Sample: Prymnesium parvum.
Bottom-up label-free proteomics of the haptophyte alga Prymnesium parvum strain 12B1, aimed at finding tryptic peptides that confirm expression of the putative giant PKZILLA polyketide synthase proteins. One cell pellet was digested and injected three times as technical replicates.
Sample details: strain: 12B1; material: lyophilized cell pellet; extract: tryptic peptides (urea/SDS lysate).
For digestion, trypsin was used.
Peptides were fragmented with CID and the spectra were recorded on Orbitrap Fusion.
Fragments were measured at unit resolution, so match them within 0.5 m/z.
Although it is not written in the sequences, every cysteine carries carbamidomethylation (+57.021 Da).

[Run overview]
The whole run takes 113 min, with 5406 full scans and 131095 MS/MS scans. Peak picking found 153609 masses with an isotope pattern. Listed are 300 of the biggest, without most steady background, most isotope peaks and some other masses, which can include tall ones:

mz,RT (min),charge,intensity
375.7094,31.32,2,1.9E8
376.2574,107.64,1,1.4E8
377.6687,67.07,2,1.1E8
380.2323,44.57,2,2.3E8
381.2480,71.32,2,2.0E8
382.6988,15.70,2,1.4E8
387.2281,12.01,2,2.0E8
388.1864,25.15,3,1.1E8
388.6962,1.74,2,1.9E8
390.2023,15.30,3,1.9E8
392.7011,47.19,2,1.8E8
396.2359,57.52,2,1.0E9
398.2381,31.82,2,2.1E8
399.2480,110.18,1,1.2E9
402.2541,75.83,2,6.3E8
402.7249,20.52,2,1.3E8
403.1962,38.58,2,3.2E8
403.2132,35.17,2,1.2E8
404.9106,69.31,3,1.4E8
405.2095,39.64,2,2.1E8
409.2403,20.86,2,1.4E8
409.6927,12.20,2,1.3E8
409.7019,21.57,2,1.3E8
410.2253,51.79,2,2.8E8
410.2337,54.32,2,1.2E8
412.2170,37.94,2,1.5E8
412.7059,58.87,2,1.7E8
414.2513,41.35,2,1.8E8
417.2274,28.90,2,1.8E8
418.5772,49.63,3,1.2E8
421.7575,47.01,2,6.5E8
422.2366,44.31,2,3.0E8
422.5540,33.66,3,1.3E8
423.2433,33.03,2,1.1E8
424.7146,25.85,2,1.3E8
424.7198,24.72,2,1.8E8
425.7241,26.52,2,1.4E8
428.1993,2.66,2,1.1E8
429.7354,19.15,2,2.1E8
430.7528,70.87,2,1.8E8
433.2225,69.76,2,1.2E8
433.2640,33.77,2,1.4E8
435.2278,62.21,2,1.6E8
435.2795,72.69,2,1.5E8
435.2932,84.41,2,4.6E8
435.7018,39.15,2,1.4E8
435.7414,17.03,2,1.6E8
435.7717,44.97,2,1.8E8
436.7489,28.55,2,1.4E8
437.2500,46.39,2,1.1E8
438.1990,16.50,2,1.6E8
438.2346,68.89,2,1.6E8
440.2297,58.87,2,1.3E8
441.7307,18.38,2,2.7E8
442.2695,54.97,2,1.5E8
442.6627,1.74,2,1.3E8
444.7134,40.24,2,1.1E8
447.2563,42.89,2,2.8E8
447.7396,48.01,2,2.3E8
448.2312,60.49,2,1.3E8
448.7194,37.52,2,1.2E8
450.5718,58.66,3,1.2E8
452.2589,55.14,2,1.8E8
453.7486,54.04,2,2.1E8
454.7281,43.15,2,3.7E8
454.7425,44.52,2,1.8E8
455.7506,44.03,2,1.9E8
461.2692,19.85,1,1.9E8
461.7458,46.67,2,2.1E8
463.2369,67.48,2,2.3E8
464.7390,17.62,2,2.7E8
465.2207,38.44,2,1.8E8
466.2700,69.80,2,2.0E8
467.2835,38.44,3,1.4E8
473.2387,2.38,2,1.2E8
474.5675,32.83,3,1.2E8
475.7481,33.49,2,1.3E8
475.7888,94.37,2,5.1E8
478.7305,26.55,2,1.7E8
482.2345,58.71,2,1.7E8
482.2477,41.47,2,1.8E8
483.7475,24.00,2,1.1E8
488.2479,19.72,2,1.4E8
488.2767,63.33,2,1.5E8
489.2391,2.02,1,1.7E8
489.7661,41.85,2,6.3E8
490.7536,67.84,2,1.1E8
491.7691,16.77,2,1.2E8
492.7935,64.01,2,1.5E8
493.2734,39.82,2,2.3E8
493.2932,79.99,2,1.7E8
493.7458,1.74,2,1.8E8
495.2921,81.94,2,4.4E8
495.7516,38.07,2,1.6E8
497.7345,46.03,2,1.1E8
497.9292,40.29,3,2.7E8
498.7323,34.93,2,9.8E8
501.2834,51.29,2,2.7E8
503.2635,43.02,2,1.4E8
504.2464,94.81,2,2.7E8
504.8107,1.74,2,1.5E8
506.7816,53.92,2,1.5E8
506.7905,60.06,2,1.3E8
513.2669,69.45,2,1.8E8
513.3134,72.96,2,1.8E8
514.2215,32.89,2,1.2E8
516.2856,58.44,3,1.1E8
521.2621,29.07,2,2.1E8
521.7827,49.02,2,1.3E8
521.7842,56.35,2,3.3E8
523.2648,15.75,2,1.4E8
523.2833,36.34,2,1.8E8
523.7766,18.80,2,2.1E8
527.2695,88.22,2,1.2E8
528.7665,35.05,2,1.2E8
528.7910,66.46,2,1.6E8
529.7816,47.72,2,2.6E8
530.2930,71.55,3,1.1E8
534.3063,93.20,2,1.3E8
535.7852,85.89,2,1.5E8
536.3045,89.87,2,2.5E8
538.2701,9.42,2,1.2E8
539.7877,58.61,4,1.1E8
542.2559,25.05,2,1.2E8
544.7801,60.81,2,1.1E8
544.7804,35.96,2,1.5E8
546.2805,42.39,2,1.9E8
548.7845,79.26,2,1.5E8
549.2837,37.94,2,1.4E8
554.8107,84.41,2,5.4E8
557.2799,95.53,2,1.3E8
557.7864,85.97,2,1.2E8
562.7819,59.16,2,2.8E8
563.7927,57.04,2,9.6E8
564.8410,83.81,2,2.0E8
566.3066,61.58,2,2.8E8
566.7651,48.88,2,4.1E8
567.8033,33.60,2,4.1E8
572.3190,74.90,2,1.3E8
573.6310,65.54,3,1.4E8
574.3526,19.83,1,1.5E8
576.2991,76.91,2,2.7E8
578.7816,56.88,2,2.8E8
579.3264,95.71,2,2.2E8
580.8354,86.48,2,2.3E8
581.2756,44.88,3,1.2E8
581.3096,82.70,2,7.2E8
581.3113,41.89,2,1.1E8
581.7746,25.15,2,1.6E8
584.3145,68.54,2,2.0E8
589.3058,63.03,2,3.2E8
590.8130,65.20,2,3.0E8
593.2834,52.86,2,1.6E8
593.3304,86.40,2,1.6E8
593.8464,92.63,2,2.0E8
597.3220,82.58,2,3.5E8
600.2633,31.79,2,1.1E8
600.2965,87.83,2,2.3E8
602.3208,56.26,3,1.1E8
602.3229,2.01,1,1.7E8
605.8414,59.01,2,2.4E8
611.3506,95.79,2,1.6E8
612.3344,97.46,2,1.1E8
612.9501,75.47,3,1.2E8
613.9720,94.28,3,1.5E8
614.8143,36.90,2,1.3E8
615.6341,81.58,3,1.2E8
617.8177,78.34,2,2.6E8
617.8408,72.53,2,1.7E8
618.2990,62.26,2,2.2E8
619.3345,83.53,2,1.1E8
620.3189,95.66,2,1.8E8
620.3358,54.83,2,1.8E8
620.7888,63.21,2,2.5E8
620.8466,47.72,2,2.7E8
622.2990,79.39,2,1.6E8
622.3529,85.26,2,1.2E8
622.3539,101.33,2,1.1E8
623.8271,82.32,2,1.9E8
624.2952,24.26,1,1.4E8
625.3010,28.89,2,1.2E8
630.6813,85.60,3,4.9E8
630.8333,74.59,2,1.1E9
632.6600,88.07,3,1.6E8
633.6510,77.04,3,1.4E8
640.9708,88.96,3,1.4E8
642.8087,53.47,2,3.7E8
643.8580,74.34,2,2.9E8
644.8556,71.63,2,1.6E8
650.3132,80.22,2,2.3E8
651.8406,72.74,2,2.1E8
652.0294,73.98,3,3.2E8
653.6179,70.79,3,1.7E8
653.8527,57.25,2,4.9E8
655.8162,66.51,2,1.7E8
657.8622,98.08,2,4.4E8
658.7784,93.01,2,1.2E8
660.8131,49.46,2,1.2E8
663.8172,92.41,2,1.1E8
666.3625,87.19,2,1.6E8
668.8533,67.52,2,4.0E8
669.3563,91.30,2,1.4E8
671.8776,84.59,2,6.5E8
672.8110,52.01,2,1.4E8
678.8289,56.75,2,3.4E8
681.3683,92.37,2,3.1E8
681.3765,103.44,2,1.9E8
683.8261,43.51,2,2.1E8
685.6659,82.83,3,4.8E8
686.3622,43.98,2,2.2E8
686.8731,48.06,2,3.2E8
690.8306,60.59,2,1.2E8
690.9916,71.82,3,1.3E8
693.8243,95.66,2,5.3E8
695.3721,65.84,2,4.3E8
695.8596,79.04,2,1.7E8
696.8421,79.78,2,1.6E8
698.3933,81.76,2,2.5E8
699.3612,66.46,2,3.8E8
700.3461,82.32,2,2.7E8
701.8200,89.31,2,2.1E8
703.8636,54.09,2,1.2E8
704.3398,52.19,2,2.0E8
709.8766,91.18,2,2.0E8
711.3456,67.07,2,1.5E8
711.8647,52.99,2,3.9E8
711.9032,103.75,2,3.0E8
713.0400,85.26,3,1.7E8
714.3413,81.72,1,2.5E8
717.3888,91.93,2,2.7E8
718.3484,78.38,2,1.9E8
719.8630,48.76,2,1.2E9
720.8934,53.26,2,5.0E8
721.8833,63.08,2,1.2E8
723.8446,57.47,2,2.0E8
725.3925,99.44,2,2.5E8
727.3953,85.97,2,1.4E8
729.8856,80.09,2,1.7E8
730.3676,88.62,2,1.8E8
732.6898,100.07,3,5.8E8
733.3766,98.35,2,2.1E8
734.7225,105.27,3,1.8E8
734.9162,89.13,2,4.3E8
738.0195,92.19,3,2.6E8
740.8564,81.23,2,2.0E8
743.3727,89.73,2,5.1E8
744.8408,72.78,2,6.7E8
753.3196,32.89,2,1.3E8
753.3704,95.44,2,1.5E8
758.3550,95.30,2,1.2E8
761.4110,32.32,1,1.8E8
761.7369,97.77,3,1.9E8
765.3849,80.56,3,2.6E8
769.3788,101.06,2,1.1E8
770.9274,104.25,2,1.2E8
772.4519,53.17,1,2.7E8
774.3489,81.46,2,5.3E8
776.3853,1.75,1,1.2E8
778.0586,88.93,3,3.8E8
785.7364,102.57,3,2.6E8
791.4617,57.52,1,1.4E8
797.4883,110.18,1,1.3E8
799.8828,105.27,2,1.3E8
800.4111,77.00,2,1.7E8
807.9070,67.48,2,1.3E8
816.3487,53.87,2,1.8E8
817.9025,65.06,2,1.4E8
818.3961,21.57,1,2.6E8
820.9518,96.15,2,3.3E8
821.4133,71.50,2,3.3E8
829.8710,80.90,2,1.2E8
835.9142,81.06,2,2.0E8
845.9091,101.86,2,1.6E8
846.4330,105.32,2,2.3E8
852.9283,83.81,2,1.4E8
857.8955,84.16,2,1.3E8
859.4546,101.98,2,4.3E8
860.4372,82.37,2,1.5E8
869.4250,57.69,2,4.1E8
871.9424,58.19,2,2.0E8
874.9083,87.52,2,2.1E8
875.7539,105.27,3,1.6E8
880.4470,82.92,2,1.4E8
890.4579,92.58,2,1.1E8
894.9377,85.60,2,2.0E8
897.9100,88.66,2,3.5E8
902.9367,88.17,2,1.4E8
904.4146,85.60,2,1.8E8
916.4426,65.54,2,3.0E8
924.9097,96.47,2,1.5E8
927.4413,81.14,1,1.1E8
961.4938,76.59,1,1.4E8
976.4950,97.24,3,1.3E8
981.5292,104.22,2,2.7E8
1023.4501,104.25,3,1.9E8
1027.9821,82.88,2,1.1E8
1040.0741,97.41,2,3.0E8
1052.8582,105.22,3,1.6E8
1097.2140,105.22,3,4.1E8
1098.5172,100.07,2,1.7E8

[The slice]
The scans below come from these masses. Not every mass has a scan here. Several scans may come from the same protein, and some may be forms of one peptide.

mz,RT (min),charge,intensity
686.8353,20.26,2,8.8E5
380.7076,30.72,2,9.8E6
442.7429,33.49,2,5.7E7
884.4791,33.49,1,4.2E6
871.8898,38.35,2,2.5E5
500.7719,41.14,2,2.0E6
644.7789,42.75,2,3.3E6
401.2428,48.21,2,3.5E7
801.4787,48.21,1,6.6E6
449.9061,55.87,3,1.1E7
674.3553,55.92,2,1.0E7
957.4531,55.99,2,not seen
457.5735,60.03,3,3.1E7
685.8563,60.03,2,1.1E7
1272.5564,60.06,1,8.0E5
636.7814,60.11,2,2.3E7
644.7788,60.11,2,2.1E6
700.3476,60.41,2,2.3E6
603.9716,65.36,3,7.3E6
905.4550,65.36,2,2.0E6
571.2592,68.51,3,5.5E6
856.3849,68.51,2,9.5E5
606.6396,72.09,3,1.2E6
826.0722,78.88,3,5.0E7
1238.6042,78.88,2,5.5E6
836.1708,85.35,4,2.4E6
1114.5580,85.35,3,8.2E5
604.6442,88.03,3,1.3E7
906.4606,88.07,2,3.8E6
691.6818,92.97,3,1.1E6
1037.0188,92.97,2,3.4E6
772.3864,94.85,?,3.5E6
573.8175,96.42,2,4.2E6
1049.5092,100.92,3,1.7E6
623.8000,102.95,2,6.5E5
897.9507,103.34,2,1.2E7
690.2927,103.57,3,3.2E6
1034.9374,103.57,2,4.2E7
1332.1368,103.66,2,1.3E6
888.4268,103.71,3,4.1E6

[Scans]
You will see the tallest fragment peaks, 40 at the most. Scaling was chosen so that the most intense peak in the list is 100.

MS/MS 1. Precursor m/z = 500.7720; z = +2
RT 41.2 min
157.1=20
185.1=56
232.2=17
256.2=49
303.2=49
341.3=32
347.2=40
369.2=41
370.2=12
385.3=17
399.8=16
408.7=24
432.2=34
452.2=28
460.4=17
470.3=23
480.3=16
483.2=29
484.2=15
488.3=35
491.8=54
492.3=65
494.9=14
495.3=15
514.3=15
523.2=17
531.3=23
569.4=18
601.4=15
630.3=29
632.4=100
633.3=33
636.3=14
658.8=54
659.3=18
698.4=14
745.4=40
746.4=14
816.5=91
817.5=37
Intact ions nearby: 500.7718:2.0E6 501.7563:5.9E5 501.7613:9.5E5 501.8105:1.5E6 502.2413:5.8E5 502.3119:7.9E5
Best hit: IAALEAEAGR (99%)
Protein: Centrosomal protein of 162 kDa (AB1Y20_022254, A0AB34JGE1)
Assigned peaks: y6 = 632.4 | y8 = 816.5 | precursor-18^2 = 492.3 | b2 = 185.1 | y3 = 303.2 | b3 = 256.2 | b4 = 369.2 | y7 = 745.4 | y8 iso1 = 817.5 | y4 = 432.2 | y6 iso1 = 633.3 | a4 = 341.3 | y8^2 = 408.7 | a5 = 470.3 | a2 or y1-18 = 157.1 | b6 = 569.4 | y2 = 232.2 | b5-18 = 480.3 | b7 = 698.4 | y7 iso1 = 746.4 | b4 iso1 = 370.2

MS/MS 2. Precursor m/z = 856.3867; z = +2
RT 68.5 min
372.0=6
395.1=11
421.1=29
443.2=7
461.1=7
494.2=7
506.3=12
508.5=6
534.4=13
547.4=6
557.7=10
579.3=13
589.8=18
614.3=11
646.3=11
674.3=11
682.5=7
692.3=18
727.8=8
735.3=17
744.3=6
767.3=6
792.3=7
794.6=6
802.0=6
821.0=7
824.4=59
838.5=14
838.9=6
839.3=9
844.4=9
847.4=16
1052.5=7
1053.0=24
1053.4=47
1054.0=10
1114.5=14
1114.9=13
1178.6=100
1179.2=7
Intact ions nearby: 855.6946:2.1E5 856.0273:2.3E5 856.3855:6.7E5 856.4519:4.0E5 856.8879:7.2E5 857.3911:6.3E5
Best hit: WAYLPYSM[Oxidation]HM[Oxidation]AGPR (90%)
Protein: sulfate adenylyltransferase (AB1Y20_018687, A0AB34JS56)
Assigned peaks: y10 = 1178.6 | b3 = 421.1 | y10^2 = 589.8 | b11^2 = 692.3 | precursor-18^2 = 847.4 | b4 = 534.4 | a4 = 506.3 | y11^2 = 646.3 | y12^2 = 727.8 | y5 = 547.4 | b6 = 794.6

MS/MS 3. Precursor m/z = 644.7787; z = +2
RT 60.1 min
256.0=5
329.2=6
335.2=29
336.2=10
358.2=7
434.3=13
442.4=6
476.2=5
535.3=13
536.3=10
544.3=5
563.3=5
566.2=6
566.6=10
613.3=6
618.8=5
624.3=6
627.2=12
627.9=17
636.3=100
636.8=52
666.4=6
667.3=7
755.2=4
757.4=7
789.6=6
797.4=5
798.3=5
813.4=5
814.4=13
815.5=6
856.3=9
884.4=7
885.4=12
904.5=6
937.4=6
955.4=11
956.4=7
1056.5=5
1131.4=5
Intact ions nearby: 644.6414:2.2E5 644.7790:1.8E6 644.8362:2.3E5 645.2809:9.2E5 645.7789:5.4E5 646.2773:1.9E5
Best hit: GTDMAM[Oxidation]MTVTSK (90%); alternatively GTDMAMM[Oxidation]TVTSK (5%)
These differ only in where the modification sits.
Protein: sulfate adenylyltransferase (AB1Y20_018687, A0AB34JS56)
Assigned peaks (top candidate): y3 = 335.2 | y4 = 434.3 | y5 = 535.3 | y8 = 884.4 | y6 = 666.4 | b9-17 = 937.4 | b5 = 476.2 | b3-18 = 256.0 | y7 = 813.4

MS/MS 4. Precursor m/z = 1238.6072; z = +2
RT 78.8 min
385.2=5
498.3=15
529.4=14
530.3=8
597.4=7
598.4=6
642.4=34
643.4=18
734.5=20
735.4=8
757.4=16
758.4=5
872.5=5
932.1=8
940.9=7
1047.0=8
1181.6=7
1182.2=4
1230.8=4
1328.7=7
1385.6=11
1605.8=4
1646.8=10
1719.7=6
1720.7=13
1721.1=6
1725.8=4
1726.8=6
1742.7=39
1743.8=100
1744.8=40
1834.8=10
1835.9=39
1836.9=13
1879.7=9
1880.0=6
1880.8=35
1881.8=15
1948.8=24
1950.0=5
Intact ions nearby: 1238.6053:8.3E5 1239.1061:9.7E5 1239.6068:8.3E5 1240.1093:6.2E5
Best hit: DAVVLVHPTCGPTQEDDIPGTVR (90%)
Protein: sulfate adenylyltransferase (AB1Y20_018687, A0AB34JS56)
Assigned peaks: y16 = 1742.7 | y6 = 642.4 | b7 = 734.5 | y6 iso1 = 643.4 | y7 = 757.4 | b5 = 498.3 | y5 = 529.4 | b17 = 1834.8 | y17 = 1879.7 | b7 iso1 = 735.4 | y19^2 = 1047.0 | y17^2 = 940.9 | b6 = 597.4 | b16 = 1719.7 | y7 iso1 = 758.4 | y8 = 872.5 | b4 = 385.2 | y16-17 = 1725.8

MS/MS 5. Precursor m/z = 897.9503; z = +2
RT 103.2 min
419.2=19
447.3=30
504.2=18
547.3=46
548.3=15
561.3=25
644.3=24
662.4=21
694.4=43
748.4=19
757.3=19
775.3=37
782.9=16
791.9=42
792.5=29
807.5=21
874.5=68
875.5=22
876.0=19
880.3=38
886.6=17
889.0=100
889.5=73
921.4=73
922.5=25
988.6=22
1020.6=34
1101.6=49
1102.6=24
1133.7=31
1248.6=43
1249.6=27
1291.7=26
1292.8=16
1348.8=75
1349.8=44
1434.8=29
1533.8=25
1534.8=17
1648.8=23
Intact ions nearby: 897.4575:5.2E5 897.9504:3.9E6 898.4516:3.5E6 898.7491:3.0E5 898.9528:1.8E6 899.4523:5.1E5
Best hit: [Gln->pyro-Glu]-QTPHGGTLVNLFGEVDK (99%)
Protein: sulfate adenylyltransferase (AB1Y20_018687, A0AB34JS56)
Assigned peaks: precursor-18^2 = 889.0 | y13 = 1348.8 | y8 = 921.4 | b9 = 874.5 | b11 = 1101.6 | y5 = 547.3 | y13 iso1 = 1349.8 | b12 = 1248.6 | y6 = 694.4 | y15^2 = 791.9 | b8 = 775.3 | y9 = 1020.6 | y10 = 1133.7 | b4 = 447.3 | b14 = 1434.8 | b12 iso1 = 1249.6 | y12 = 1291.7 | b6 = 561.3 | b15 = 1533.8 | y8 iso1 = 922.5 | b11 iso1 = 1102.6 | b7-18 = 644.3 | b16 = 1648.8 | b9 iso1 = 875.5 | b10 = 988.6 | b7 = 662.4 | y7 = 807.5 | a4 = 419.2 | b8-18 = 757.3 | b5 = 504.2 | b15 iso1 = 1534.8 | y12 iso1 = 1292.8 | y5 iso1 = 548.3

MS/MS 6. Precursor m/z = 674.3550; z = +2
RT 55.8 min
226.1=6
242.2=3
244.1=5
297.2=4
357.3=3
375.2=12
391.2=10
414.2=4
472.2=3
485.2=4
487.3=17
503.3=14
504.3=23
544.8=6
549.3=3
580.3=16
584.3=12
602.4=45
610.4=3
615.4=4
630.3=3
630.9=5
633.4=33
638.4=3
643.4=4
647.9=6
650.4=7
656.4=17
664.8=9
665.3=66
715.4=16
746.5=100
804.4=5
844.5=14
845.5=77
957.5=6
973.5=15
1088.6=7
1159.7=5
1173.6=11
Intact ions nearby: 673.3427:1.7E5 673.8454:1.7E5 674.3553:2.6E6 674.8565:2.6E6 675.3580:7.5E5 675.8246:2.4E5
Best hit: STADKVIELTDR (99%)
Protein: sulfate adenylyltransferase (AB1Y20_018687, A0AB34JS56)
Assigned peaks: y6 = 746.5 | y7 = 845.5 | precursor-18^2 = 665.3 | b6 = 602.4 | y5 = 633.4 | y4 = 504.3 | y4-17 or y8^2 = 487.3 | y10^2 = 580.3 | b7 = 715.4 | y8 = 973.5 | b5 = 503.3 | b8 = 844.5 | b6-18 = 584.3 | b4 = 375.2 | b11 = 1173.6 | y3 = 391.2 | y9 = 1088.6 | y9^2 = 544.8 | b9 = 957.5 | y11^2 = 630.9 | y10 = 1159.7 | b5-18 = 485.2 | y5-18 = 615.4 | b3-18 = 242.2 | b4-18 = 357.3

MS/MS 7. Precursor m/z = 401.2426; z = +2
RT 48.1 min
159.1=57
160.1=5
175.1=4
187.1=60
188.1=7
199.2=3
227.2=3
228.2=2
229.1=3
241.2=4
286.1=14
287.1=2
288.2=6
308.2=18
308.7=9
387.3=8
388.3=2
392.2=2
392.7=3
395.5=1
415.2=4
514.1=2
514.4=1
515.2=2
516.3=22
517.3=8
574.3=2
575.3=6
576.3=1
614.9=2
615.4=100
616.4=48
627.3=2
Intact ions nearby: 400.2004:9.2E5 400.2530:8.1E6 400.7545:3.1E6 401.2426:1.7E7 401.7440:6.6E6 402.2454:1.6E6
Best hit: SVVEVLR (99%)
Protein: sulfate adenylyltransferase (AB1Y20_018687, A0AB34JS56)
Assigned peaks: y5 = 615.4 | b2 = 187.1 | a2 = 159.1 | y5 iso1 = 616.4 | y4 = 516.3 | y5^2 = 308.2 | b3 = 286.1 | y4 iso1 = 517.3 | y3 = 387.3 | y2 = 288.2 | y1 = 175.1 | b4 = 415.2 | y3 iso1 = 388.3 | b6 = 627.3

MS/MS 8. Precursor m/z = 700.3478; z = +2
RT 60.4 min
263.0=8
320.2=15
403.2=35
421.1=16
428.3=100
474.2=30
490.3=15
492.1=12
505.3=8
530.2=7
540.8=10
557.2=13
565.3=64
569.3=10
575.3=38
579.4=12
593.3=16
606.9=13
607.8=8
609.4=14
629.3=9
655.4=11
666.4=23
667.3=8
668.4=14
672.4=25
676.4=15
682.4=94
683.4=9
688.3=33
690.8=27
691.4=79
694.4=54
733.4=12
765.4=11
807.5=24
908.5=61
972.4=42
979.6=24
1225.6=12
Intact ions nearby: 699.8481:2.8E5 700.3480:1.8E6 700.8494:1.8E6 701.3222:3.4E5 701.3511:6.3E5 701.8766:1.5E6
Best hit: [Formyl]-AYGTATIEHPGVR (90%)
Protein: sulfate adenylyltransferase (AB1Y20_018687, A0AB34JS56)
Assigned peaks: y4 = 428.3 | precursor-18^2 = 691.4 | y5 = 565.3 | y8 = 908.5 | y6 = 694.4 | b9 = 972.4 | b6-18 = 575.3 | b4-18 = 403.2 | b7-18 = 688.3 | b5-18 = 474.2 | y9 = 979.6 | y7 = 807.5 | b4 = 421.1 | b6 = 593.3 | b3 = 320.2 | y9^2 = 490.3 | y6-18 = 676.4 | b5 = 492.1 | b12 = 1225.6 | y11^2 = 569.3 | y10^2 = 540.8 | b2 = 263.0

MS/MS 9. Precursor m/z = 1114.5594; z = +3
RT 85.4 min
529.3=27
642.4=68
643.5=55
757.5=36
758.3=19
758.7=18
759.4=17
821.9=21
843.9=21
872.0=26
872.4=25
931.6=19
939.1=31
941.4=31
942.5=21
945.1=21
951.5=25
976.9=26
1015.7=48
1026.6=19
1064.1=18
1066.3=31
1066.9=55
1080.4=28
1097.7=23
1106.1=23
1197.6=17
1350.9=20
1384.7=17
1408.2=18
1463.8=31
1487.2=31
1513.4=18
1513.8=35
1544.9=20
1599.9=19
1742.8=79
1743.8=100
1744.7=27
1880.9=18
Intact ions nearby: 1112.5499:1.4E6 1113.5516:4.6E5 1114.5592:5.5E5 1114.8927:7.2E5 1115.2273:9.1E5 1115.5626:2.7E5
Compared with scan 4, the neutral mass is about 865.46 Da heavier. Shared peaks include that scan's y5, y6, y7, y8 and y16. Shifted by that mass: that scan's b7 to 1599.9 (b16 here).
Best hit: ALDAPNVGKDAVVLVHPTCGPTQEDDIPGTVR (60%); alternatively something else (40%)
Protein: sulfate adenylyltransferase (AB1Y20_018687, A0AB34JS56), if the peptide is right
Assigned peaks: y16 iso1 = 1743.8 | y16 = 1742.8 | y6 = 642.4 | y7 = 757.5 | y5 = 529.3 | y16^2 = 872.0 | y8 = 872.4 | b26^2 = 1350.9 | b16 = 1599.9 | y7 iso1 = 758.3 | y17-18^2 = 931.6 | y13 = 1384.7

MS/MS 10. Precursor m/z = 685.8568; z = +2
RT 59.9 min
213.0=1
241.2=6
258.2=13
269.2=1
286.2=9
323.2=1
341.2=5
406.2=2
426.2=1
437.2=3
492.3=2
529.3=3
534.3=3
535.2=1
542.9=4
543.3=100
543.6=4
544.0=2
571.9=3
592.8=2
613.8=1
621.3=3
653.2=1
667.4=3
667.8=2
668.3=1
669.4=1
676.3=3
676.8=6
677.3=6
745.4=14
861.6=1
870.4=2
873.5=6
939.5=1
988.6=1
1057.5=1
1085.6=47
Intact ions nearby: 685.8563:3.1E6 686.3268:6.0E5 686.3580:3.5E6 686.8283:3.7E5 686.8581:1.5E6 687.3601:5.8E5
Best hit: WVPDKPLECVK (99%)
Protein: sulfate adenylyltransferase (AB1Y20_018687, A0AB34JS56)
Assigned peaks: y9^2 = 543.3 | y9 = 1085.6 | y6 = 745.4 | a2 = 258.2 | b2 = 286.2 | y7 = 873.5 | precursor-18^2 = 676.8 | y9-18^2 = 534.3 | y7^2 = 437.2 | y10^2 = 592.8

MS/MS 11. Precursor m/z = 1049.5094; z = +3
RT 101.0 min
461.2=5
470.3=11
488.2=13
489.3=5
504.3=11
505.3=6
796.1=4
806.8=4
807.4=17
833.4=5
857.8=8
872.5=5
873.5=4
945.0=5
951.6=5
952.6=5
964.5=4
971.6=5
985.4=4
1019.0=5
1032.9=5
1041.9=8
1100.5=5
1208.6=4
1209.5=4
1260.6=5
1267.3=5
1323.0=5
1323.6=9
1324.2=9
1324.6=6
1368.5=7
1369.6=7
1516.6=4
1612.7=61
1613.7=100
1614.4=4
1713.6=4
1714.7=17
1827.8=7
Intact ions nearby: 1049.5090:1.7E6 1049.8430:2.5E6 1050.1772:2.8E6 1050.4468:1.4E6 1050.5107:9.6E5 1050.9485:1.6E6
Best hit: AEAWRDAYSQLPGWLPSDACRMSILPR (65%); alternatively something else (35%)
Protein: Glycosyltransferase 61 catalytic domain-containing protein (AB1Y20_008070, A0AB34ITJ2), if the peptide is right
Assigned peaks: b14-18 = 1613.7 | b14-18^2 = 807.4 | y22^2 = 1267.3 | y7 = 872.5 | y21^2 = 1209.5 | y21^3 = 806.8

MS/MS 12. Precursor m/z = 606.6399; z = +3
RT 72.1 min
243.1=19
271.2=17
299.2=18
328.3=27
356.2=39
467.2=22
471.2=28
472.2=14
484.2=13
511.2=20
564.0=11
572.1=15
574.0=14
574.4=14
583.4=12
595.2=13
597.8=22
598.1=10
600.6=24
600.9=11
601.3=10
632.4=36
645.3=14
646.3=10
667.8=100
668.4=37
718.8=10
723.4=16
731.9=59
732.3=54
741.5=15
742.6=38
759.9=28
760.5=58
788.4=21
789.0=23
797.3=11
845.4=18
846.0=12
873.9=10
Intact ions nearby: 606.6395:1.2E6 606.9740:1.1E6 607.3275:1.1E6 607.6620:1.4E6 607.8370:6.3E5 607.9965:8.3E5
Best hit: AGNLQAELNFAQKEER (99%)
Protein: Autophagy-related protein 9 (AB1Y20_014985, A0AB34JWH4)
Assigned peaks: y11^2 = 667.8 | y12^2 = 731.9 | y6 = 760.5 | b4 = 356.2 | y10^2 = 632.4 | b5-17 = 467.2 | y13^2 = 788.4 | y8^2 = 511.2 | b3 = 243.1 | y14^2 = 845.4 | b5 = 484.2 | b8 = 797.3 | precursor-18^3 = 600.9 | y15^2 = 873.9

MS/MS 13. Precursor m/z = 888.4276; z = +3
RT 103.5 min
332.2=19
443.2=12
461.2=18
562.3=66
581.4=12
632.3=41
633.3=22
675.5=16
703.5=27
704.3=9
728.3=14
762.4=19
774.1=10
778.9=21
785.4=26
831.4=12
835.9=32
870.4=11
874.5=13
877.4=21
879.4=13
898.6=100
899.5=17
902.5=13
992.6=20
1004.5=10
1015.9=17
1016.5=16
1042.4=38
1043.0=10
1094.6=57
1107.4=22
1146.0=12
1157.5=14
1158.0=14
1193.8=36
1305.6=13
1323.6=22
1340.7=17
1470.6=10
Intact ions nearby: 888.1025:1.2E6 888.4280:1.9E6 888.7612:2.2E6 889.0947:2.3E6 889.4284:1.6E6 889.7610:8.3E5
Best hit: LPSGLIM[Oxidation]GLPVVM[Oxidation]DTDDDSITEGQK (99%)
Protein: sulfate adenylyltransferase (AB1Y20_018687, A0AB34JS56)
Assigned peaks: b9 = 898.6 | y5 = 562.3 | b11 = 1094.6 | y19^2 = 1042.4 | b12 = 1193.8 | b16^2 = 835.9 | y14^2 or b8 = 785.4 | y12 = 1323.6 | y10 = 1107.4 | b15^2 = 778.9 | y8 = 877.4 | y9 = 992.6 | y7 = 762.4 | y3 = 332.2 | y4 = 461.2 | b13 = 1340.7 | b9 iso1 = 899.5 | y6 = 675.5 | b14^2 or b7 = 728.3 | b22-18^2 = 1157.5 | y16-18^2 = 874.5 | y12-18 = 1305.6 | y4-18 = 443.2 | b6 = 581.4 | y13 = 1470.6 | b20-18^2 or b20-17^2 = 1043.0

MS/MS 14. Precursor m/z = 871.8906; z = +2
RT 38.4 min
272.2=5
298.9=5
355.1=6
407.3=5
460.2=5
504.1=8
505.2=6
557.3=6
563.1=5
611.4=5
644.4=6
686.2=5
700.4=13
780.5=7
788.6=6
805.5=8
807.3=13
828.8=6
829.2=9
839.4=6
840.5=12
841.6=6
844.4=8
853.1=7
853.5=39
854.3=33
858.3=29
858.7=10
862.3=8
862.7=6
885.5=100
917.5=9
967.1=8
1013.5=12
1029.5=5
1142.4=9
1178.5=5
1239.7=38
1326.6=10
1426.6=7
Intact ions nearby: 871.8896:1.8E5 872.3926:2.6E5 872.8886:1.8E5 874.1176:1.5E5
Best hit: ATEDSPEQPEDQVAAR (90%)
Protein: Centrosomal protein of 162 kDa (AB1Y20_022254, A0AB34JGE1)
Assigned peaks: y8 = 885.5 | y11 = 1239.7 | b8 = 858.3 | b8-18 = 840.5 | y9 = 1013.5 | y12 = 1326.6 | y10 = 1142.4 | b5 = 504.1 | b13 = 1426.6 | b8-18 iso1 = 841.6 | y7 = 788.6 | y11-18^2 = 611.4

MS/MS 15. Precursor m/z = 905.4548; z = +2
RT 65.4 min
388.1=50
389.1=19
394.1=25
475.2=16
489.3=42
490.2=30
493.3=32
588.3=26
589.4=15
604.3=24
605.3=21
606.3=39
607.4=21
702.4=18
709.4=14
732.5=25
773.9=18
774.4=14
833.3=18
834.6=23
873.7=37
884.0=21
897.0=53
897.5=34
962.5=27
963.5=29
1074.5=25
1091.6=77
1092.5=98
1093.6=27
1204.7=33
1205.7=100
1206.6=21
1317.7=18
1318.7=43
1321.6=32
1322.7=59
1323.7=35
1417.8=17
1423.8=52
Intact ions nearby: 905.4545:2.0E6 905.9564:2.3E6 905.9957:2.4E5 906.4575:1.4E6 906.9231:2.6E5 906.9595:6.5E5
Best hit: TYEVLIEETKDTPSGK (99%)
Protein: sulfate adenylyltransferase (AB1Y20_018687, A0AB34JS56)
Assigned peaks: y10 = 1091.6 | y4 = 388.1 | y5 = 489.3 | b5 = 606.3 | y11 = 1204.7 | b11 = 1321.6 | b4 = 493.3 | y9 = 962.5 | b5-18 = 588.3 | b3 = 394.1 | y7 = 732.5 | y10-17 = 1074.5 | y6 = 604.3 | b5 iso1 = 607.4 | b6-17 = 702.4 | y12 = 1317.7 | y14^2 = 773.9 | b4-18 = 475.2

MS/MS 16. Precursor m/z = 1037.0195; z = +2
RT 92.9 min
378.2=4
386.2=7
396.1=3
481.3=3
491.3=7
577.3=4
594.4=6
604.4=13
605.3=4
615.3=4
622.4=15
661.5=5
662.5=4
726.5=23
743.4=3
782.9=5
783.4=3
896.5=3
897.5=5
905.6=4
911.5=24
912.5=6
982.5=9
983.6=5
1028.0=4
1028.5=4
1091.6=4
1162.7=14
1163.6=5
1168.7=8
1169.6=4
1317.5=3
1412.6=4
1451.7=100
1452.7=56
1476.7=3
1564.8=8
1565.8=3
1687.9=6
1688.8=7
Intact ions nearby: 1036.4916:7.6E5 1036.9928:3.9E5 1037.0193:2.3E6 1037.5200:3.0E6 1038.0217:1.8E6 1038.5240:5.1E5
Best hit: FFTLLPGEGEAPAQTQPNR (99%)
Protein: dihydrolipoyllysine-residue succinyltransferase (AB1Y20_018444, A0AB34JNU8)
Assigned peaks: y14 = 1451.7 | y14 iso1 = 1452.7 | y8 = 911.5 | y14^2 = 726.5 | b5 = 622.4 | b11 = 1162.7 | b5-18 = 604.4 | y9 = 982.5 | y11 = 1168.7 | y15 = 1564.8 | b4-18 = 491.3 | y3 = 386.2 | b16 iso1 = 1688.8 | b16 = 1687.9 | a5 = 594.4 | y8 iso1 = 912.5 | y9 iso1 = 983.6 | b11 iso1 = 1163.6 | y15^2 = 782.9 | b3-18 = 378.2 | b8 = 905.6 | b10 = 1091.6 | b5-18 iso1 = 605.3 | y5 = 615.3 | precursor-18^2 = 1028.0 | y11 iso1 = 1169.6 | y15 iso1 = 1565.8 | b3 = 396.1 | a4 = 481.3 | y6 = 743.4

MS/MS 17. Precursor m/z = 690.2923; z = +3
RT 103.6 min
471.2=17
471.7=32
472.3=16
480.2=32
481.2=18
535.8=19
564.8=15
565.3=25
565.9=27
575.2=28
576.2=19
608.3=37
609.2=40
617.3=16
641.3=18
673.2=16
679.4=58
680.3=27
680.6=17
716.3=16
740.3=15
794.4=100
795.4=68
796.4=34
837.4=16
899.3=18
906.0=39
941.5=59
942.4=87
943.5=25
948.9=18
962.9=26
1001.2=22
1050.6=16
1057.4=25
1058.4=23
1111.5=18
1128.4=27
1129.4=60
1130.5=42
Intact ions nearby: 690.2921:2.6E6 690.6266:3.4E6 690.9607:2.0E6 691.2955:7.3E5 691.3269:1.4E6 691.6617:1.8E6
Best hit: SSVDGEDFYGAFDAQDFAK (90%)
Protein: sulfate adenylyltransferase (AB1Y20_018687, A0AB34JS56)
Assigned peaks: y7 = 794.4 | y8 = 941.5 | y6 = 679.4 | y5 = 608.3 | y4 = 480.2 | b6 = 575.2 | b11 = 1128.4 | y6 iso1 = 680.3 | b10 = 1057.4 | y8^2 = 471.2 | b8 = 837.4 | y11^2 = 617.3 | b11^2 = 564.8

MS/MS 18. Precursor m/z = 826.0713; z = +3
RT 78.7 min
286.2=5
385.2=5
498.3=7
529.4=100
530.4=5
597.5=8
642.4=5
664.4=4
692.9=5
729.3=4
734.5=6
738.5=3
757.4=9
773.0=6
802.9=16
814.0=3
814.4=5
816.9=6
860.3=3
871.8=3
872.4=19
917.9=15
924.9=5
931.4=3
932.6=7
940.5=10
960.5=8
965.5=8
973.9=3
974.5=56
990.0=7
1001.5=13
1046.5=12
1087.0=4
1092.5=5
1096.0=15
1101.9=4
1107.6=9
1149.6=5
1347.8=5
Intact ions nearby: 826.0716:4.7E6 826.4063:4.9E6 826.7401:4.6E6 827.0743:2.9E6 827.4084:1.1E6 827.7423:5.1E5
Same neutral mass as scan 4, at another charge and at about the same time. Shared peaks include scan 4's b5, b6, b7, y5, y6, y7, y17^2 and y19^2.
Best hit: DAVVLVHPTCGPTQEDDIPGTVR (99%)
Protein: sulfate adenylyltransferase (AB1Y20_018687, A0AB34JS56)
Assigned peaks: y5 = 529.4 | b18^2 = 974.5 | b15^2 = 802.9 | y20^2 = 1096.0 | b17^2 = 917.9 | y9 = 1001.5 | y19^2 = 1046.5 | y17^2 = 940.5 | y7 = 757.4 | b18-18^2 = 965.5 | b6 = 597.5 | b9 = 932.6 | y18^2 = 990.0 | b5 = 498.3 | y14^2 = 773.0 | b7 = 734.5 | b10 = 1092.5 | y6 = 642.4 | b4 = 385.2 | b3 = 286.2 | b13 = 1347.8 | b11 = 1149.6 | y5 iso1 = 530.4 | y13^2 = 692.9 | y12^2 = 664.4 | y20-18^2 = 1087.0 | b16^2 = 860.3 | b14^2 = 738.5

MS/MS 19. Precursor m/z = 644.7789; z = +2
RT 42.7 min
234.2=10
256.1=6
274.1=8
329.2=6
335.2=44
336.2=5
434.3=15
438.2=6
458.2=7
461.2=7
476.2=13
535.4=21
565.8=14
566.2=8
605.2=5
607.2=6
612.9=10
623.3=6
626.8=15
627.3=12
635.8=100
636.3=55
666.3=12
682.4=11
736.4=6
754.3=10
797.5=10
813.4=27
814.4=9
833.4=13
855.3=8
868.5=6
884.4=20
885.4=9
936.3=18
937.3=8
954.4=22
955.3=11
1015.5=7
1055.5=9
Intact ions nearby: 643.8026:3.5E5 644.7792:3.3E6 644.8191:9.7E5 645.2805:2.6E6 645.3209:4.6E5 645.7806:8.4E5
Same precursor as scan 3, but 17 min earlier. Shared peaks include that scan's b5, y3, y4, y5, y6, y7 and y8.
Best hit: GTDMAM[Oxidation]MTVTSK (90%); alternatively GTDMAMM[Oxidation]TVTSK (10%)
These differ only in where the modification sits.
Protein: sulfate adenylyltransferase (AB1Y20_018687, A0AB34JS56)
Assigned peaks (top candidate): precursor-18^2 = 635.8 | y3 = 335.2 | y7 = 813.4 | b9 = 954.4 | y5 = 535.4 | y8 = 884.4 | b9-18 = 936.3 | y4 = 434.3 | y10^2 = 565.8 | b5 = 476.2 | y6 = 666.3 | b9 iso1 = 955.3 | y2 = 234.2 | b7 = 754.3 | y8 iso1 = 885.4 | b10 = 1055.5 | y7 iso1 = 814.4 | b8 = 855.3 | b3 = 274.1 | b9-18 iso1 = 937.3 | y9 = 1015.5 | b5-18 = 458.2 | b6 = 623.3 | b3-18 = 256.1 | b7-18 = 736.4 | b6-18 = 605.2

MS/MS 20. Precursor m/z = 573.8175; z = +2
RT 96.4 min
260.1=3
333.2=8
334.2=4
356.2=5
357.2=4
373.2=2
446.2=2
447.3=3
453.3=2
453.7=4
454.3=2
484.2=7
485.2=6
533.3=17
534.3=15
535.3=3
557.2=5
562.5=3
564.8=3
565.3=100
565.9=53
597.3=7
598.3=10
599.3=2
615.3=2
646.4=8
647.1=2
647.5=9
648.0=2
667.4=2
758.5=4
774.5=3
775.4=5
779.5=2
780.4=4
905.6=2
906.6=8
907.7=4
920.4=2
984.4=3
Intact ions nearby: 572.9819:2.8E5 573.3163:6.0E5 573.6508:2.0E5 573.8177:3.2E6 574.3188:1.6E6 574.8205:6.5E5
Best hit: no peptide assigned

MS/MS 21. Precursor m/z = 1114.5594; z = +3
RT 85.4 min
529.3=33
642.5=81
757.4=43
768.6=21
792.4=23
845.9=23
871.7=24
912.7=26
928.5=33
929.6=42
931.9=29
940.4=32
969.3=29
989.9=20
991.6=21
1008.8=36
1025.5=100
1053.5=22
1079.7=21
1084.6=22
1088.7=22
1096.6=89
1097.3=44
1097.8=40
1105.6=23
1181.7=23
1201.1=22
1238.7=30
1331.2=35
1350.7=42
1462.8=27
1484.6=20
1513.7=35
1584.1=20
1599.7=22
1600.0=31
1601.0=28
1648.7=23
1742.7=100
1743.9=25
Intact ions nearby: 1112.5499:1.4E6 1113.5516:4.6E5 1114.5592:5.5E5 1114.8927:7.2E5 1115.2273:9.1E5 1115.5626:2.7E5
Against scan 4, the neutral mass is about 865.46 Da heavier. The peaks in common include scan 4's y5, y6, y7, y16 and y17^2. Shifted by that mass: that scan's b6 to 1462.8 (b15 here), b7 to 1600.0 (b16 here).
Best hit: ALDAPNVGKDAVVLVHPTCGPTQEDDIPGTVR (90%)
Protein: sulfate adenylyltransferase (AB1Y20_018687, A0AB34JS56)
Assigned peaks: y16 = 1742.7 | y6 = 642.5 | y7 = 757.4 | b26^2 = 1350.7 | y25^2 = 1331.2 | y5 = 529.3 | y17^2 = 940.4 | b16 = 1600.0 | y23^2 = 1238.7 | y17-17^2 or y17-18^2 = 931.9 | b16 iso1 = 1601.0 | b15 = 1462.8 | y16^2 = 871.7 | y30^3 = 1053.5 | y28^3 = 991.6 | y18^2 or b29^3 = 989.9 | b29^2 = 1484.6 | b31^2 = 1584.1

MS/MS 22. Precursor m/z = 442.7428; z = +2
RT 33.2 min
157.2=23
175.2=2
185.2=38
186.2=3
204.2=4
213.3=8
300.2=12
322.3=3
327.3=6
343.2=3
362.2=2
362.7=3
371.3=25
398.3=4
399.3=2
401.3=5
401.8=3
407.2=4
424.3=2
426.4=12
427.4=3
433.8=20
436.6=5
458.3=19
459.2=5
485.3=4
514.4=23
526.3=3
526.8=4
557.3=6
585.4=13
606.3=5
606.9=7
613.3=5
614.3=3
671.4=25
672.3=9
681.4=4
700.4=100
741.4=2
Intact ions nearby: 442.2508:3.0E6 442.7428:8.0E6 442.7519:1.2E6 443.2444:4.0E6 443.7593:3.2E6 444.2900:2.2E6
Best hit: ALDAPNVGK (98%)
Protein: sulfate adenylyltransferase (AB1Y20_018687, A0AB34JS56)
Assigned peaks: y7 = 700.4 | b2 = 185.2 | b4 = 371.3 | a2 = 157.2 | y5 = 514.4 | precursor-18^2 = 433.8 | y6 = 585.4 | b3 = 300.2 | b7 = 681.4 | y2 = 204.2 | a4 = 343.2

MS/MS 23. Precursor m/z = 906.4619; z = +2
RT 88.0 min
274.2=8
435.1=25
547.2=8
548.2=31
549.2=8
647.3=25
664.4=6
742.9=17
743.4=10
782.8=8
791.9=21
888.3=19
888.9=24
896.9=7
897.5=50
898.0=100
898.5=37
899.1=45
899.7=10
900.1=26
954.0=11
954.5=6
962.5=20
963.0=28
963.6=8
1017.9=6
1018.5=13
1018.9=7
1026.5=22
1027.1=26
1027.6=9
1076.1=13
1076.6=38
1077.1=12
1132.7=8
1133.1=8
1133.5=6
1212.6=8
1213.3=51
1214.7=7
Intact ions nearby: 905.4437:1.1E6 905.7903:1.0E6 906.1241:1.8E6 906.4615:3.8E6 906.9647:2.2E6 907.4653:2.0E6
Best hit: QTPHGGTLVNLFGEVDK (90%)
Protein: sulfate adenylyltransferase (AB1Y20_018687, A0AB34JS56)
Assigned peaks: precursor-18^2 = 897.5 | y15^2 = 791.9 | y14^2 = 743.4 | y5 = 547.2 | y15-18^2 = 782.8

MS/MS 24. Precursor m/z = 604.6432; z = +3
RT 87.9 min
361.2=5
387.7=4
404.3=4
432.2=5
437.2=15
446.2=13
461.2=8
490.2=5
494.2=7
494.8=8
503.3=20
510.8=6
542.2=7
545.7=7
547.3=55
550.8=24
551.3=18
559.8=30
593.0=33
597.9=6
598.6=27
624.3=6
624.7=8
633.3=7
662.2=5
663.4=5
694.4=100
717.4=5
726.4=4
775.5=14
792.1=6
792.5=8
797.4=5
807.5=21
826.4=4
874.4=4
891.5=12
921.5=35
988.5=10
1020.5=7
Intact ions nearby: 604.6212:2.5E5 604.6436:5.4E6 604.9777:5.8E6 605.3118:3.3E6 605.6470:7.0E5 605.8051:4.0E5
Against scan 5, this peptide measures about 17.02 Da heavier. The peaks in common include scan 5's y5, y6, y7, y8, y9 and y15^2. Shifted by that mass: that scan's b8 to 792.5, b9 to 891.5.
Best hit: QTPHGGTLVNLFGEVDK (99%)
Protein: sulfate adenylyltransferase (AB1Y20_018687, A0AB34JS56)
Assigned peaks: y6 = 694.4 | y5 = 547.3 | y8 = 921.5 | b11^2 = 559.8 | precursor-18^3 = 598.6 | b11-18^2 = 550.8 | y7 = 807.5 | b10^2 or b5-18 = 503.3 | b9-18^2 = 437.2 | b4-18 or b9^2 = 446.2 | b9 = 891.5 | b10-17 = 988.5 | y8^2 = 461.2 | b8 = 792.5 | b10-18^2 = 494.2 | b12^2 = 633.3 | y9 = 1020.5 | y15^2 = 792.1 | y9^2 = 510.8 | b14-18^2 = 717.4 | y4 = 490.2 | y3 = 361.2 | y7^2 = 404.3 | b8-18^2 = 387.7 | b14^2 = 726.4

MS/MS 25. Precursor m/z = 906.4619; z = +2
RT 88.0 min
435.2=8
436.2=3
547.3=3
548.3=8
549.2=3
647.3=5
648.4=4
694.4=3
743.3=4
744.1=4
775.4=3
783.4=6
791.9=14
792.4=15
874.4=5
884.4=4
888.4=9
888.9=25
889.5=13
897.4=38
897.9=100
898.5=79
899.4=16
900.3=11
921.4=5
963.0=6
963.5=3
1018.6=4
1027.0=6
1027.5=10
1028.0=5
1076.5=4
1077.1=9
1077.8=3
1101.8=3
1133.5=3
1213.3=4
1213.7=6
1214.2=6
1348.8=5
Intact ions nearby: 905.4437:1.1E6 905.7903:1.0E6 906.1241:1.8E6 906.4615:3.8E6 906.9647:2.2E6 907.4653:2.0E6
Same precursor as scan 23 and at about the same time. Recurring here: that scan's y5, y14^2 and y15^2.
Best hit: QTPHGGTLVNLFGEVDK (99%)
Protein: sulfate adenylyltransferase (AB1Y20_018687, A0AB34JS56)
Assigned peaks: precursor-18^2 = 897.4 | b8 = 792.4 | y15^2 = 791.9 | y13 = 1348.8 | y8 = 921.4 | b9-17 = 874.4 | y14^2 = 743.3 | y6 = 694.4 | y5 = 547.3 | b8-17 = 775.4 | y10 = 1133.5

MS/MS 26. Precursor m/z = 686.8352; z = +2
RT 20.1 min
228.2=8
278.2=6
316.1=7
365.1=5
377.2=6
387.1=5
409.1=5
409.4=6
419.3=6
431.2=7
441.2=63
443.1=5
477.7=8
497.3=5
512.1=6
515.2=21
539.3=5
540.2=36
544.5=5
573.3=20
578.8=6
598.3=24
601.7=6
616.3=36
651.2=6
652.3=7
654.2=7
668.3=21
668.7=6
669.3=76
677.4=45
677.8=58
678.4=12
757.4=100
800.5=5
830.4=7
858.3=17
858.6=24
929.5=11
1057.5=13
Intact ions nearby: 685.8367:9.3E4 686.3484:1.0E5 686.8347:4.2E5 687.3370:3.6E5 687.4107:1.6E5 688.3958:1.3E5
Best hit: SEVQATPSPGQSGK (99%)
Protein: Uncharacterized protein (AB1Y20_020700, A0AB34JUD1)
Assigned peaks: y8 = 757.4 | precursor-18^2 = 677.8 | b6 = 616.3 | b6-18 = 598.3 | y9 = 858.6 | b5 = 515.2 | y6 = 573.3 | y11 = 1057.5 | y10 = 929.5 | b3 = 316.1 | y4 = 419.3 | y12^2 = 578.8 | b8 = 800.5 | b5-18 = 497.3

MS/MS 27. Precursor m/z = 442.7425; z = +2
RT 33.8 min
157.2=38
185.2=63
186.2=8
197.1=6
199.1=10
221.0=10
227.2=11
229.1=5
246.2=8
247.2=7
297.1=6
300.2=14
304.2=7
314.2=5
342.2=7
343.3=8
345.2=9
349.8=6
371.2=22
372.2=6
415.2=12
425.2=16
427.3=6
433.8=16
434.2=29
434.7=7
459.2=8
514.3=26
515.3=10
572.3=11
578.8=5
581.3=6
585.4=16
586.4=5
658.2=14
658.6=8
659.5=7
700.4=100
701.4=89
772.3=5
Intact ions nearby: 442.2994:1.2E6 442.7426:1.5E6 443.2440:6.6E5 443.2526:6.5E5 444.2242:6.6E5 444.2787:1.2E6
Same precursor as scan 22. Shared peaks include that scan's b2, b3, b4, y5, y6 and y7.
Best hit: ALDAPNVGK (90%)
Protein: sulfate adenylyltransferase (AB1Y20_018687, A0AB34JS56)
Assigned peaks: y7 = 700.4 | b2 = 185.2 | a2 = 157.2 | y5 = 514.3 | b4 = 371.2 | precursor-18^2 = 433.8 | y6 = 585.4 | b3 = 300.2 | y5 iso1 = 515.3 | a4 = 343.3 | b4 iso1 = 372.2 | y6 iso1 = 586.4

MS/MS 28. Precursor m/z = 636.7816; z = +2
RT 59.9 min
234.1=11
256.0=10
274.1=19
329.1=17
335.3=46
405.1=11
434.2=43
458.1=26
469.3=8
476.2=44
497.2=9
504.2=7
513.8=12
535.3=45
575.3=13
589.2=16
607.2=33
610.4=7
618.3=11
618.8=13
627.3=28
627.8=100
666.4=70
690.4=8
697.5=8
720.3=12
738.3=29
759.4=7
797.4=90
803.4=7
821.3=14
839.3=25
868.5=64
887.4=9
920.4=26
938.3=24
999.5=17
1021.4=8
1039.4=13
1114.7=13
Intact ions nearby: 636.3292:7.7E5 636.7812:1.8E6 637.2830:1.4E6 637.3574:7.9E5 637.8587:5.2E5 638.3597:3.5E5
Compared with scan 3, this peptide measures about 15.99 Da lighter. Recurring here: that scan's b5, y3, y4, y5 and y6. Moved by the same mass: scan 3's y7 to 797.4, y8 to 868.5.
Best hit: GTDMAMMTVTSK (99%)
Protein: sulfate adenylyltransferase (AB1Y20_018687, A0AB34JS56)
Assigned peaks: precursor-18^2 = 627.8 | y7 = 797.4 | y6 = 666.4 | y8 = 868.5 | y3 = 335.3 | y5 = 535.3 | b5 = 476.2 | y4 = 434.2 | b6 = 607.2 | b7 = 738.3 | b9-18 = 920.4 | b5-18 = 458.1 | b8 = 839.3 | b9 = 938.3 | b3 = 274.1 | y9 = 999.5 | b6-18 = 589.2 | b8-18 = 821.3 | y10 = 1114.7 | b10 = 1039.4 | b7-18 = 720.3 | y2 = 234.1 | b4 = 405.1 | b3-18 = 256.0 | b10-18 = 1021.4

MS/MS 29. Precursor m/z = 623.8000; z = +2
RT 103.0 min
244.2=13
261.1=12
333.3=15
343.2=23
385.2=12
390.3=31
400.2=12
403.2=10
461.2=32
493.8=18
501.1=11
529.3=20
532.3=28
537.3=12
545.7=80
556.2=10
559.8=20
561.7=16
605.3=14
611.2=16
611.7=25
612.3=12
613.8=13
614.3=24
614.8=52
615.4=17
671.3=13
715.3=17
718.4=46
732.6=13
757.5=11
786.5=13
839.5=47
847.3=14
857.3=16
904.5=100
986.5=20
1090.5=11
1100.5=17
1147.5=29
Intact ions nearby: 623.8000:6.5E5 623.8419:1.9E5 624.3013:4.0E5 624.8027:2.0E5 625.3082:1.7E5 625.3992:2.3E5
Best hit: VGWGEWAAGWK (99%)
Protein: Autophagy-related protein 9 (AB1Y20_014985, A0AB34JWH4)
Assigned peaks: y8 = 904.5 | y9^2 = 545.7 | precursor-18^2 = 614.8 | y6 = 718.4 | y4 = 461.2 | y3 = 390.3 | y10 = 1147.5 | y5 = 532.3 | b3 = 343.2 | b5 = 529.3 | b10 = 1100.5 | b6 = 715.3 | b8 = 857.3 | y7 = 847.3 | b7 = 786.5 | b4 = 400.2 | y9 = 1090.5

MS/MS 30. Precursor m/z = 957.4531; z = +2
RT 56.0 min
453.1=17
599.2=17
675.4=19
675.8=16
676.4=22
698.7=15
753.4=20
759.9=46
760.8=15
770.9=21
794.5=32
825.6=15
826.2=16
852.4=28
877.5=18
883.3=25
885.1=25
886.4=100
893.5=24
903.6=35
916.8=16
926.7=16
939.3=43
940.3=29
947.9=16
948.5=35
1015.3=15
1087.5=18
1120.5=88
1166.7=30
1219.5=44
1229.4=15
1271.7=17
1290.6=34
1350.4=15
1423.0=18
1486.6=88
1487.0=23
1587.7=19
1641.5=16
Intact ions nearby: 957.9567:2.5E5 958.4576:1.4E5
Best hit: AAPSTPVAVSEEAEGEGQGK (90%)
Protein: Uncharacterized protein (AB1Y20_020700, A0AB34JUD1)
Assigned peaks: y18^2 = 886.4 | y15 = 1486.6 | y11 = 1120.5 | y12 = 1219.5 | precursor-18^2 = 948.5 | y13 = 1290.6 | b9 = 794.5 | y16 = 1587.7 | y18-18^2 = 877.5

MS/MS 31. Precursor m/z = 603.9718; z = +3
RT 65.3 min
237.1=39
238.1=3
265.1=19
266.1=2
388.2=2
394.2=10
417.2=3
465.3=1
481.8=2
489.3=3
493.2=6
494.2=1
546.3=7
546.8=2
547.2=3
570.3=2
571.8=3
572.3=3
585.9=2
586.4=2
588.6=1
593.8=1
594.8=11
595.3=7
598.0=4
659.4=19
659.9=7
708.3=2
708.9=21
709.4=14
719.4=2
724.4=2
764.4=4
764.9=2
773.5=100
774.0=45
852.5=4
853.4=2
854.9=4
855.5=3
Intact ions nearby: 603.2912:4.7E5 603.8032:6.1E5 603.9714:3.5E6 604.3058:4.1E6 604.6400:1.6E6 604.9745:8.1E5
Same neutral mass as scan 15, at another charge and at about the same time. Shared peaks include that scan's b3, b4, y4, y5 and y14^2.
Best hit: TYEVLIEETKDTPSGK (99%)
Protein: sulfate adenylyltransferase (AB1Y20_018687, A0AB34JS56)
Assigned peaks: y14^2 = 773.5 | a2 = 237.1 | y13^2 = 708.9 | b2 = 265.1 | y12^2 = 659.4 | b10-18^2 = 594.8 | b3 = 394.2 | y10^2 = 546.3 | b4 = 493.2 | y14-18^2 = 764.4 | y15^2 = 854.9 | y5 = 489.3 | y8^2 = 417.2 | b6 = 719.4 | y4 = 388.2 | b4 iso1 = 494.2

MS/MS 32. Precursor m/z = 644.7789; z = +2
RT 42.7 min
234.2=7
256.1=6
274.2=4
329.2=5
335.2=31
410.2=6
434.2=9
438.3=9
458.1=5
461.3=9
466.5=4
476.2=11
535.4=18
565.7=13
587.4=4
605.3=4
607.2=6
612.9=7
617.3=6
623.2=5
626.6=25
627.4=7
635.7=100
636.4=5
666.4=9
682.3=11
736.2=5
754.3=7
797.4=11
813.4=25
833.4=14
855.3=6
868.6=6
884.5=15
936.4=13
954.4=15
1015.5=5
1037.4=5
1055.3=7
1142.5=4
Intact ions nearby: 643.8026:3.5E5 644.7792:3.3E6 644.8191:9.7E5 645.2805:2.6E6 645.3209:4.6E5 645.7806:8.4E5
Same precursor as scan 19 and at about the same time. Shared peaks include that scan's y3, y4, y5, y6, y7, y8, y9 and y10^2.
Best hit: GTDMAM[Oxidation]MTVTSK (70%); alternatively GTDMAMM[Oxidation]TVTSK (25%)
These differ only in where the modification sits.
Protein: sulfate adenylyltransferase (AB1Y20_018687, A0AB34JS56)
Assigned peaks (top candidate): precursor-18^2 = 635.7 | y3 = 335.2 | y7 = 813.4 | y5 = 535.4 | y8 = 884.5 | b9 = 954.4 | y10^2 = 565.7 | b9-18 = 936.4 | b5 = 476.2 | y4 = 434.2 | y6 = 666.4 | y2 = 234.2 | b7 = 754.3 | b10 = 1055.3 | b8 = 855.3 | b3-18 = 256.1 | b6 = 623.2 | b7-18 = 736.2 | b10-18 = 1037.4 | y9 = 1015.5 | b5-18 = 458.1 | b11 = 1142.5 | b6-18 = 605.3 | b3 = 274.2

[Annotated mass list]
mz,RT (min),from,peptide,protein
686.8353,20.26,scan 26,SEVQATPSPGQSGK,Uncharacterized protein (A0AB34JUD1)
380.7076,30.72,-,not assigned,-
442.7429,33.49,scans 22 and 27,ALDAPNVGK,sulfate adenylyltransferase (A0AB34JS56)
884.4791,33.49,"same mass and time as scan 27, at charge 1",ALDAPNVGK,sulfate adenylyltransferase (A0AB34JS56)
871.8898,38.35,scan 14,ATEDSPEQPEDQVAAR,Centrosomal protein of 162 kDa (A0AB34JGE1)
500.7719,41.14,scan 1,IAALEAEAGR,Centrosomal protein of 162 kDa (A0AB34JGE1)
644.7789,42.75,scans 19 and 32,GTDMAM[Oxidation]MTVTSK (site uncertain),sulfate adenylyltransferase (A0AB34JS56)
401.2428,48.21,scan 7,SVVEVLR,sulfate adenylyltransferase (A0AB34JS56)
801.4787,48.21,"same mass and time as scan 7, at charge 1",SVVEVLR,sulfate adenylyltransferase (A0AB34JS56)
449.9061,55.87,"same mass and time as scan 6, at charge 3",STADKVIELTDR,sulfate adenylyltransferase (A0AB34JS56)
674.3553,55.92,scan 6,STADKVIELTDR,sulfate adenylyltransferase (A0AB34JS56)
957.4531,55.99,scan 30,AAPSTPVAVSEEAEGEGQGK,Uncharacterized protein (A0AB34JUD1)
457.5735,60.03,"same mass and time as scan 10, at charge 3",WVPDKPLECVK,sulfate adenylyltransferase (A0AB34JS56)
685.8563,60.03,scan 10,WVPDKPLECVK,sulfate adenylyltransferase (A0AB34JS56)
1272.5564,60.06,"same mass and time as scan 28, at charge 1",GTDMAMMTVTSK,sulfate adenylyltransferase (A0AB34JS56)
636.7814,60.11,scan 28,GTDMAMMTVTSK,sulfate adenylyltransferase (A0AB34JS56)
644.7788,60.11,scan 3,GTDMAM[Oxidation]MTVTSK (site uncertain),sulfate adenylyltransferase (A0AB34JS56)
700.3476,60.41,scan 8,[Formyl]-AYGTATIEHPGVR,sulfate adenylyltransferase (A0AB34JS56)
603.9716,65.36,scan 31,TYEVLIEETKDTPSGK,sulfate adenylyltransferase (A0AB34JS56)
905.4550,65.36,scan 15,TYEVLIEETKDTPSGK,sulfate adenylyltransferase (A0AB34JS56)
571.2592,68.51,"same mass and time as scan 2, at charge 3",WAYLPYSM[Oxidation]HM[Oxidation]AGPR,sulfate adenylyltransferase (A0AB34JS56)
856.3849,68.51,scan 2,WAYLPYSM[Oxidation]HM[Oxidation]AGPR,sulfate adenylyltransferase (A0AB34JS56)
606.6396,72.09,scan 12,AGNLQAELNFAQKEER,Autophagy-related protein 9 (A0AB34JWH4)
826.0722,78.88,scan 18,DAVVLVHPTCGPTQEDDIPGTVR,sulfate adenylyltransferase (A0AB34JS56)
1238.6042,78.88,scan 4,DAVVLVHPTCGPTQEDDIPGTVR,sulfate adenylyltransferase (A0AB34JS56)
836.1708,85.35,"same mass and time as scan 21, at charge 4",ALDAPNVGKDAVVLVHPTCGPTQEDDIPGTVR,sulfate adenylyltransferase (A0AB34JS56)
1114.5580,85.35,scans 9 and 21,ALDAPNVGKDAVVLVHPTCGPTQEDDIPGTVR,sulfate adenylyltransferase (A0AB34JS56)
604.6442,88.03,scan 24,QTPHGGTLVNLFGEVDK,sulfate adenylyltransferase (A0AB34JS56)
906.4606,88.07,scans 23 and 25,QTPHGGTLVNLFGEVDK,sulfate adenylyltransferase (A0AB34JS56)
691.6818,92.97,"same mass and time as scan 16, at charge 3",FFTLLPGEGEAPAQTQPNR,dihydrolipoyllysine-residue succinyltransferase (A0AB34JNU8)
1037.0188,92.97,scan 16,FFTLLPGEGEAPAQTQPNR,dihydrolipoyllysine-residue succinyltransferase (A0AB34JNU8)
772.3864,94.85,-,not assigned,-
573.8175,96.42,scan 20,not assigned,-
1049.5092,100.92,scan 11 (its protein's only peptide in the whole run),AEAWRDAYSQLPGWLPSDACRMSILPR (uncertain),"Glycosyltransferase 61 catalytic domain-containing protein (A0AB34ITJ2), if the peptide is right (rests on one peptide)"
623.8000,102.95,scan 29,VGWGEWAAGWK,Autophagy-related protein 9 (A0AB34JWH4)
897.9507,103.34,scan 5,[Gln->pyro-Glu]-QTPHGGTLVNLFGEVDK,sulfate adenylyltransferase (A0AB34JS56)
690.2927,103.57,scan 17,SSVDGEDFYGAFDAQDFAK,sulfate adenylyltransferase (A0AB34JS56)
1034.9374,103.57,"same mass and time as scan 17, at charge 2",SSVDGEDFYGAFDAQDFAK,sulfate adenylyltransferase (A0AB34JS56)
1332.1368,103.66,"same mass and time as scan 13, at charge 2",LPSGLIM[Oxidation]GLPVVM[Oxidation]DTDDDSITEGQK,sulfate adenylyltransferase (A0AB34JS56)
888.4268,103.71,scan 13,LPSGLIM[Oxidation]GLPVVM[Oxidation]DTDDDSITEGQK,sulfate adenylyltransferase (A0AB34JS56)

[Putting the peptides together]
- Scans 1 and 14: 2 peptides of Centrosomal protein of 162 kDa (AB1Y20_022254, A0AB34JGE1). These scans cover residues 371-386 and 489-498 of its 1566 residues.
- Scans 2, 3, 4, 5, 6, 7, 8, 10, 13, 15, 17, 18, 19, 21, 22, 23, 24, 25, 27, 28, 31 and 32: 13 peptides of sulfate adenylyltransferase (AB1Y20_018687, A0AB34JS56). These scans cover residues 37-65, 99-123, 130-165, 228-259, 262-277, 281-294, 322-340 and 406-412 of its 416 residues. Scan 9 may belong here too.
- Scans 12 and 29: 2 peptides of Autophagy-related protein 9 (AB1Y20_014985, A0AB34JWH4). These scans cover residues 2-12 and 424-439 of its 467 residues.
- Scans 26 and 30: 2 peptides of Uncharacterized protein (AB1Y20_020700, A0AB34JUD1). These scans cover residues 64-83 and 99-112 of its 177 residues.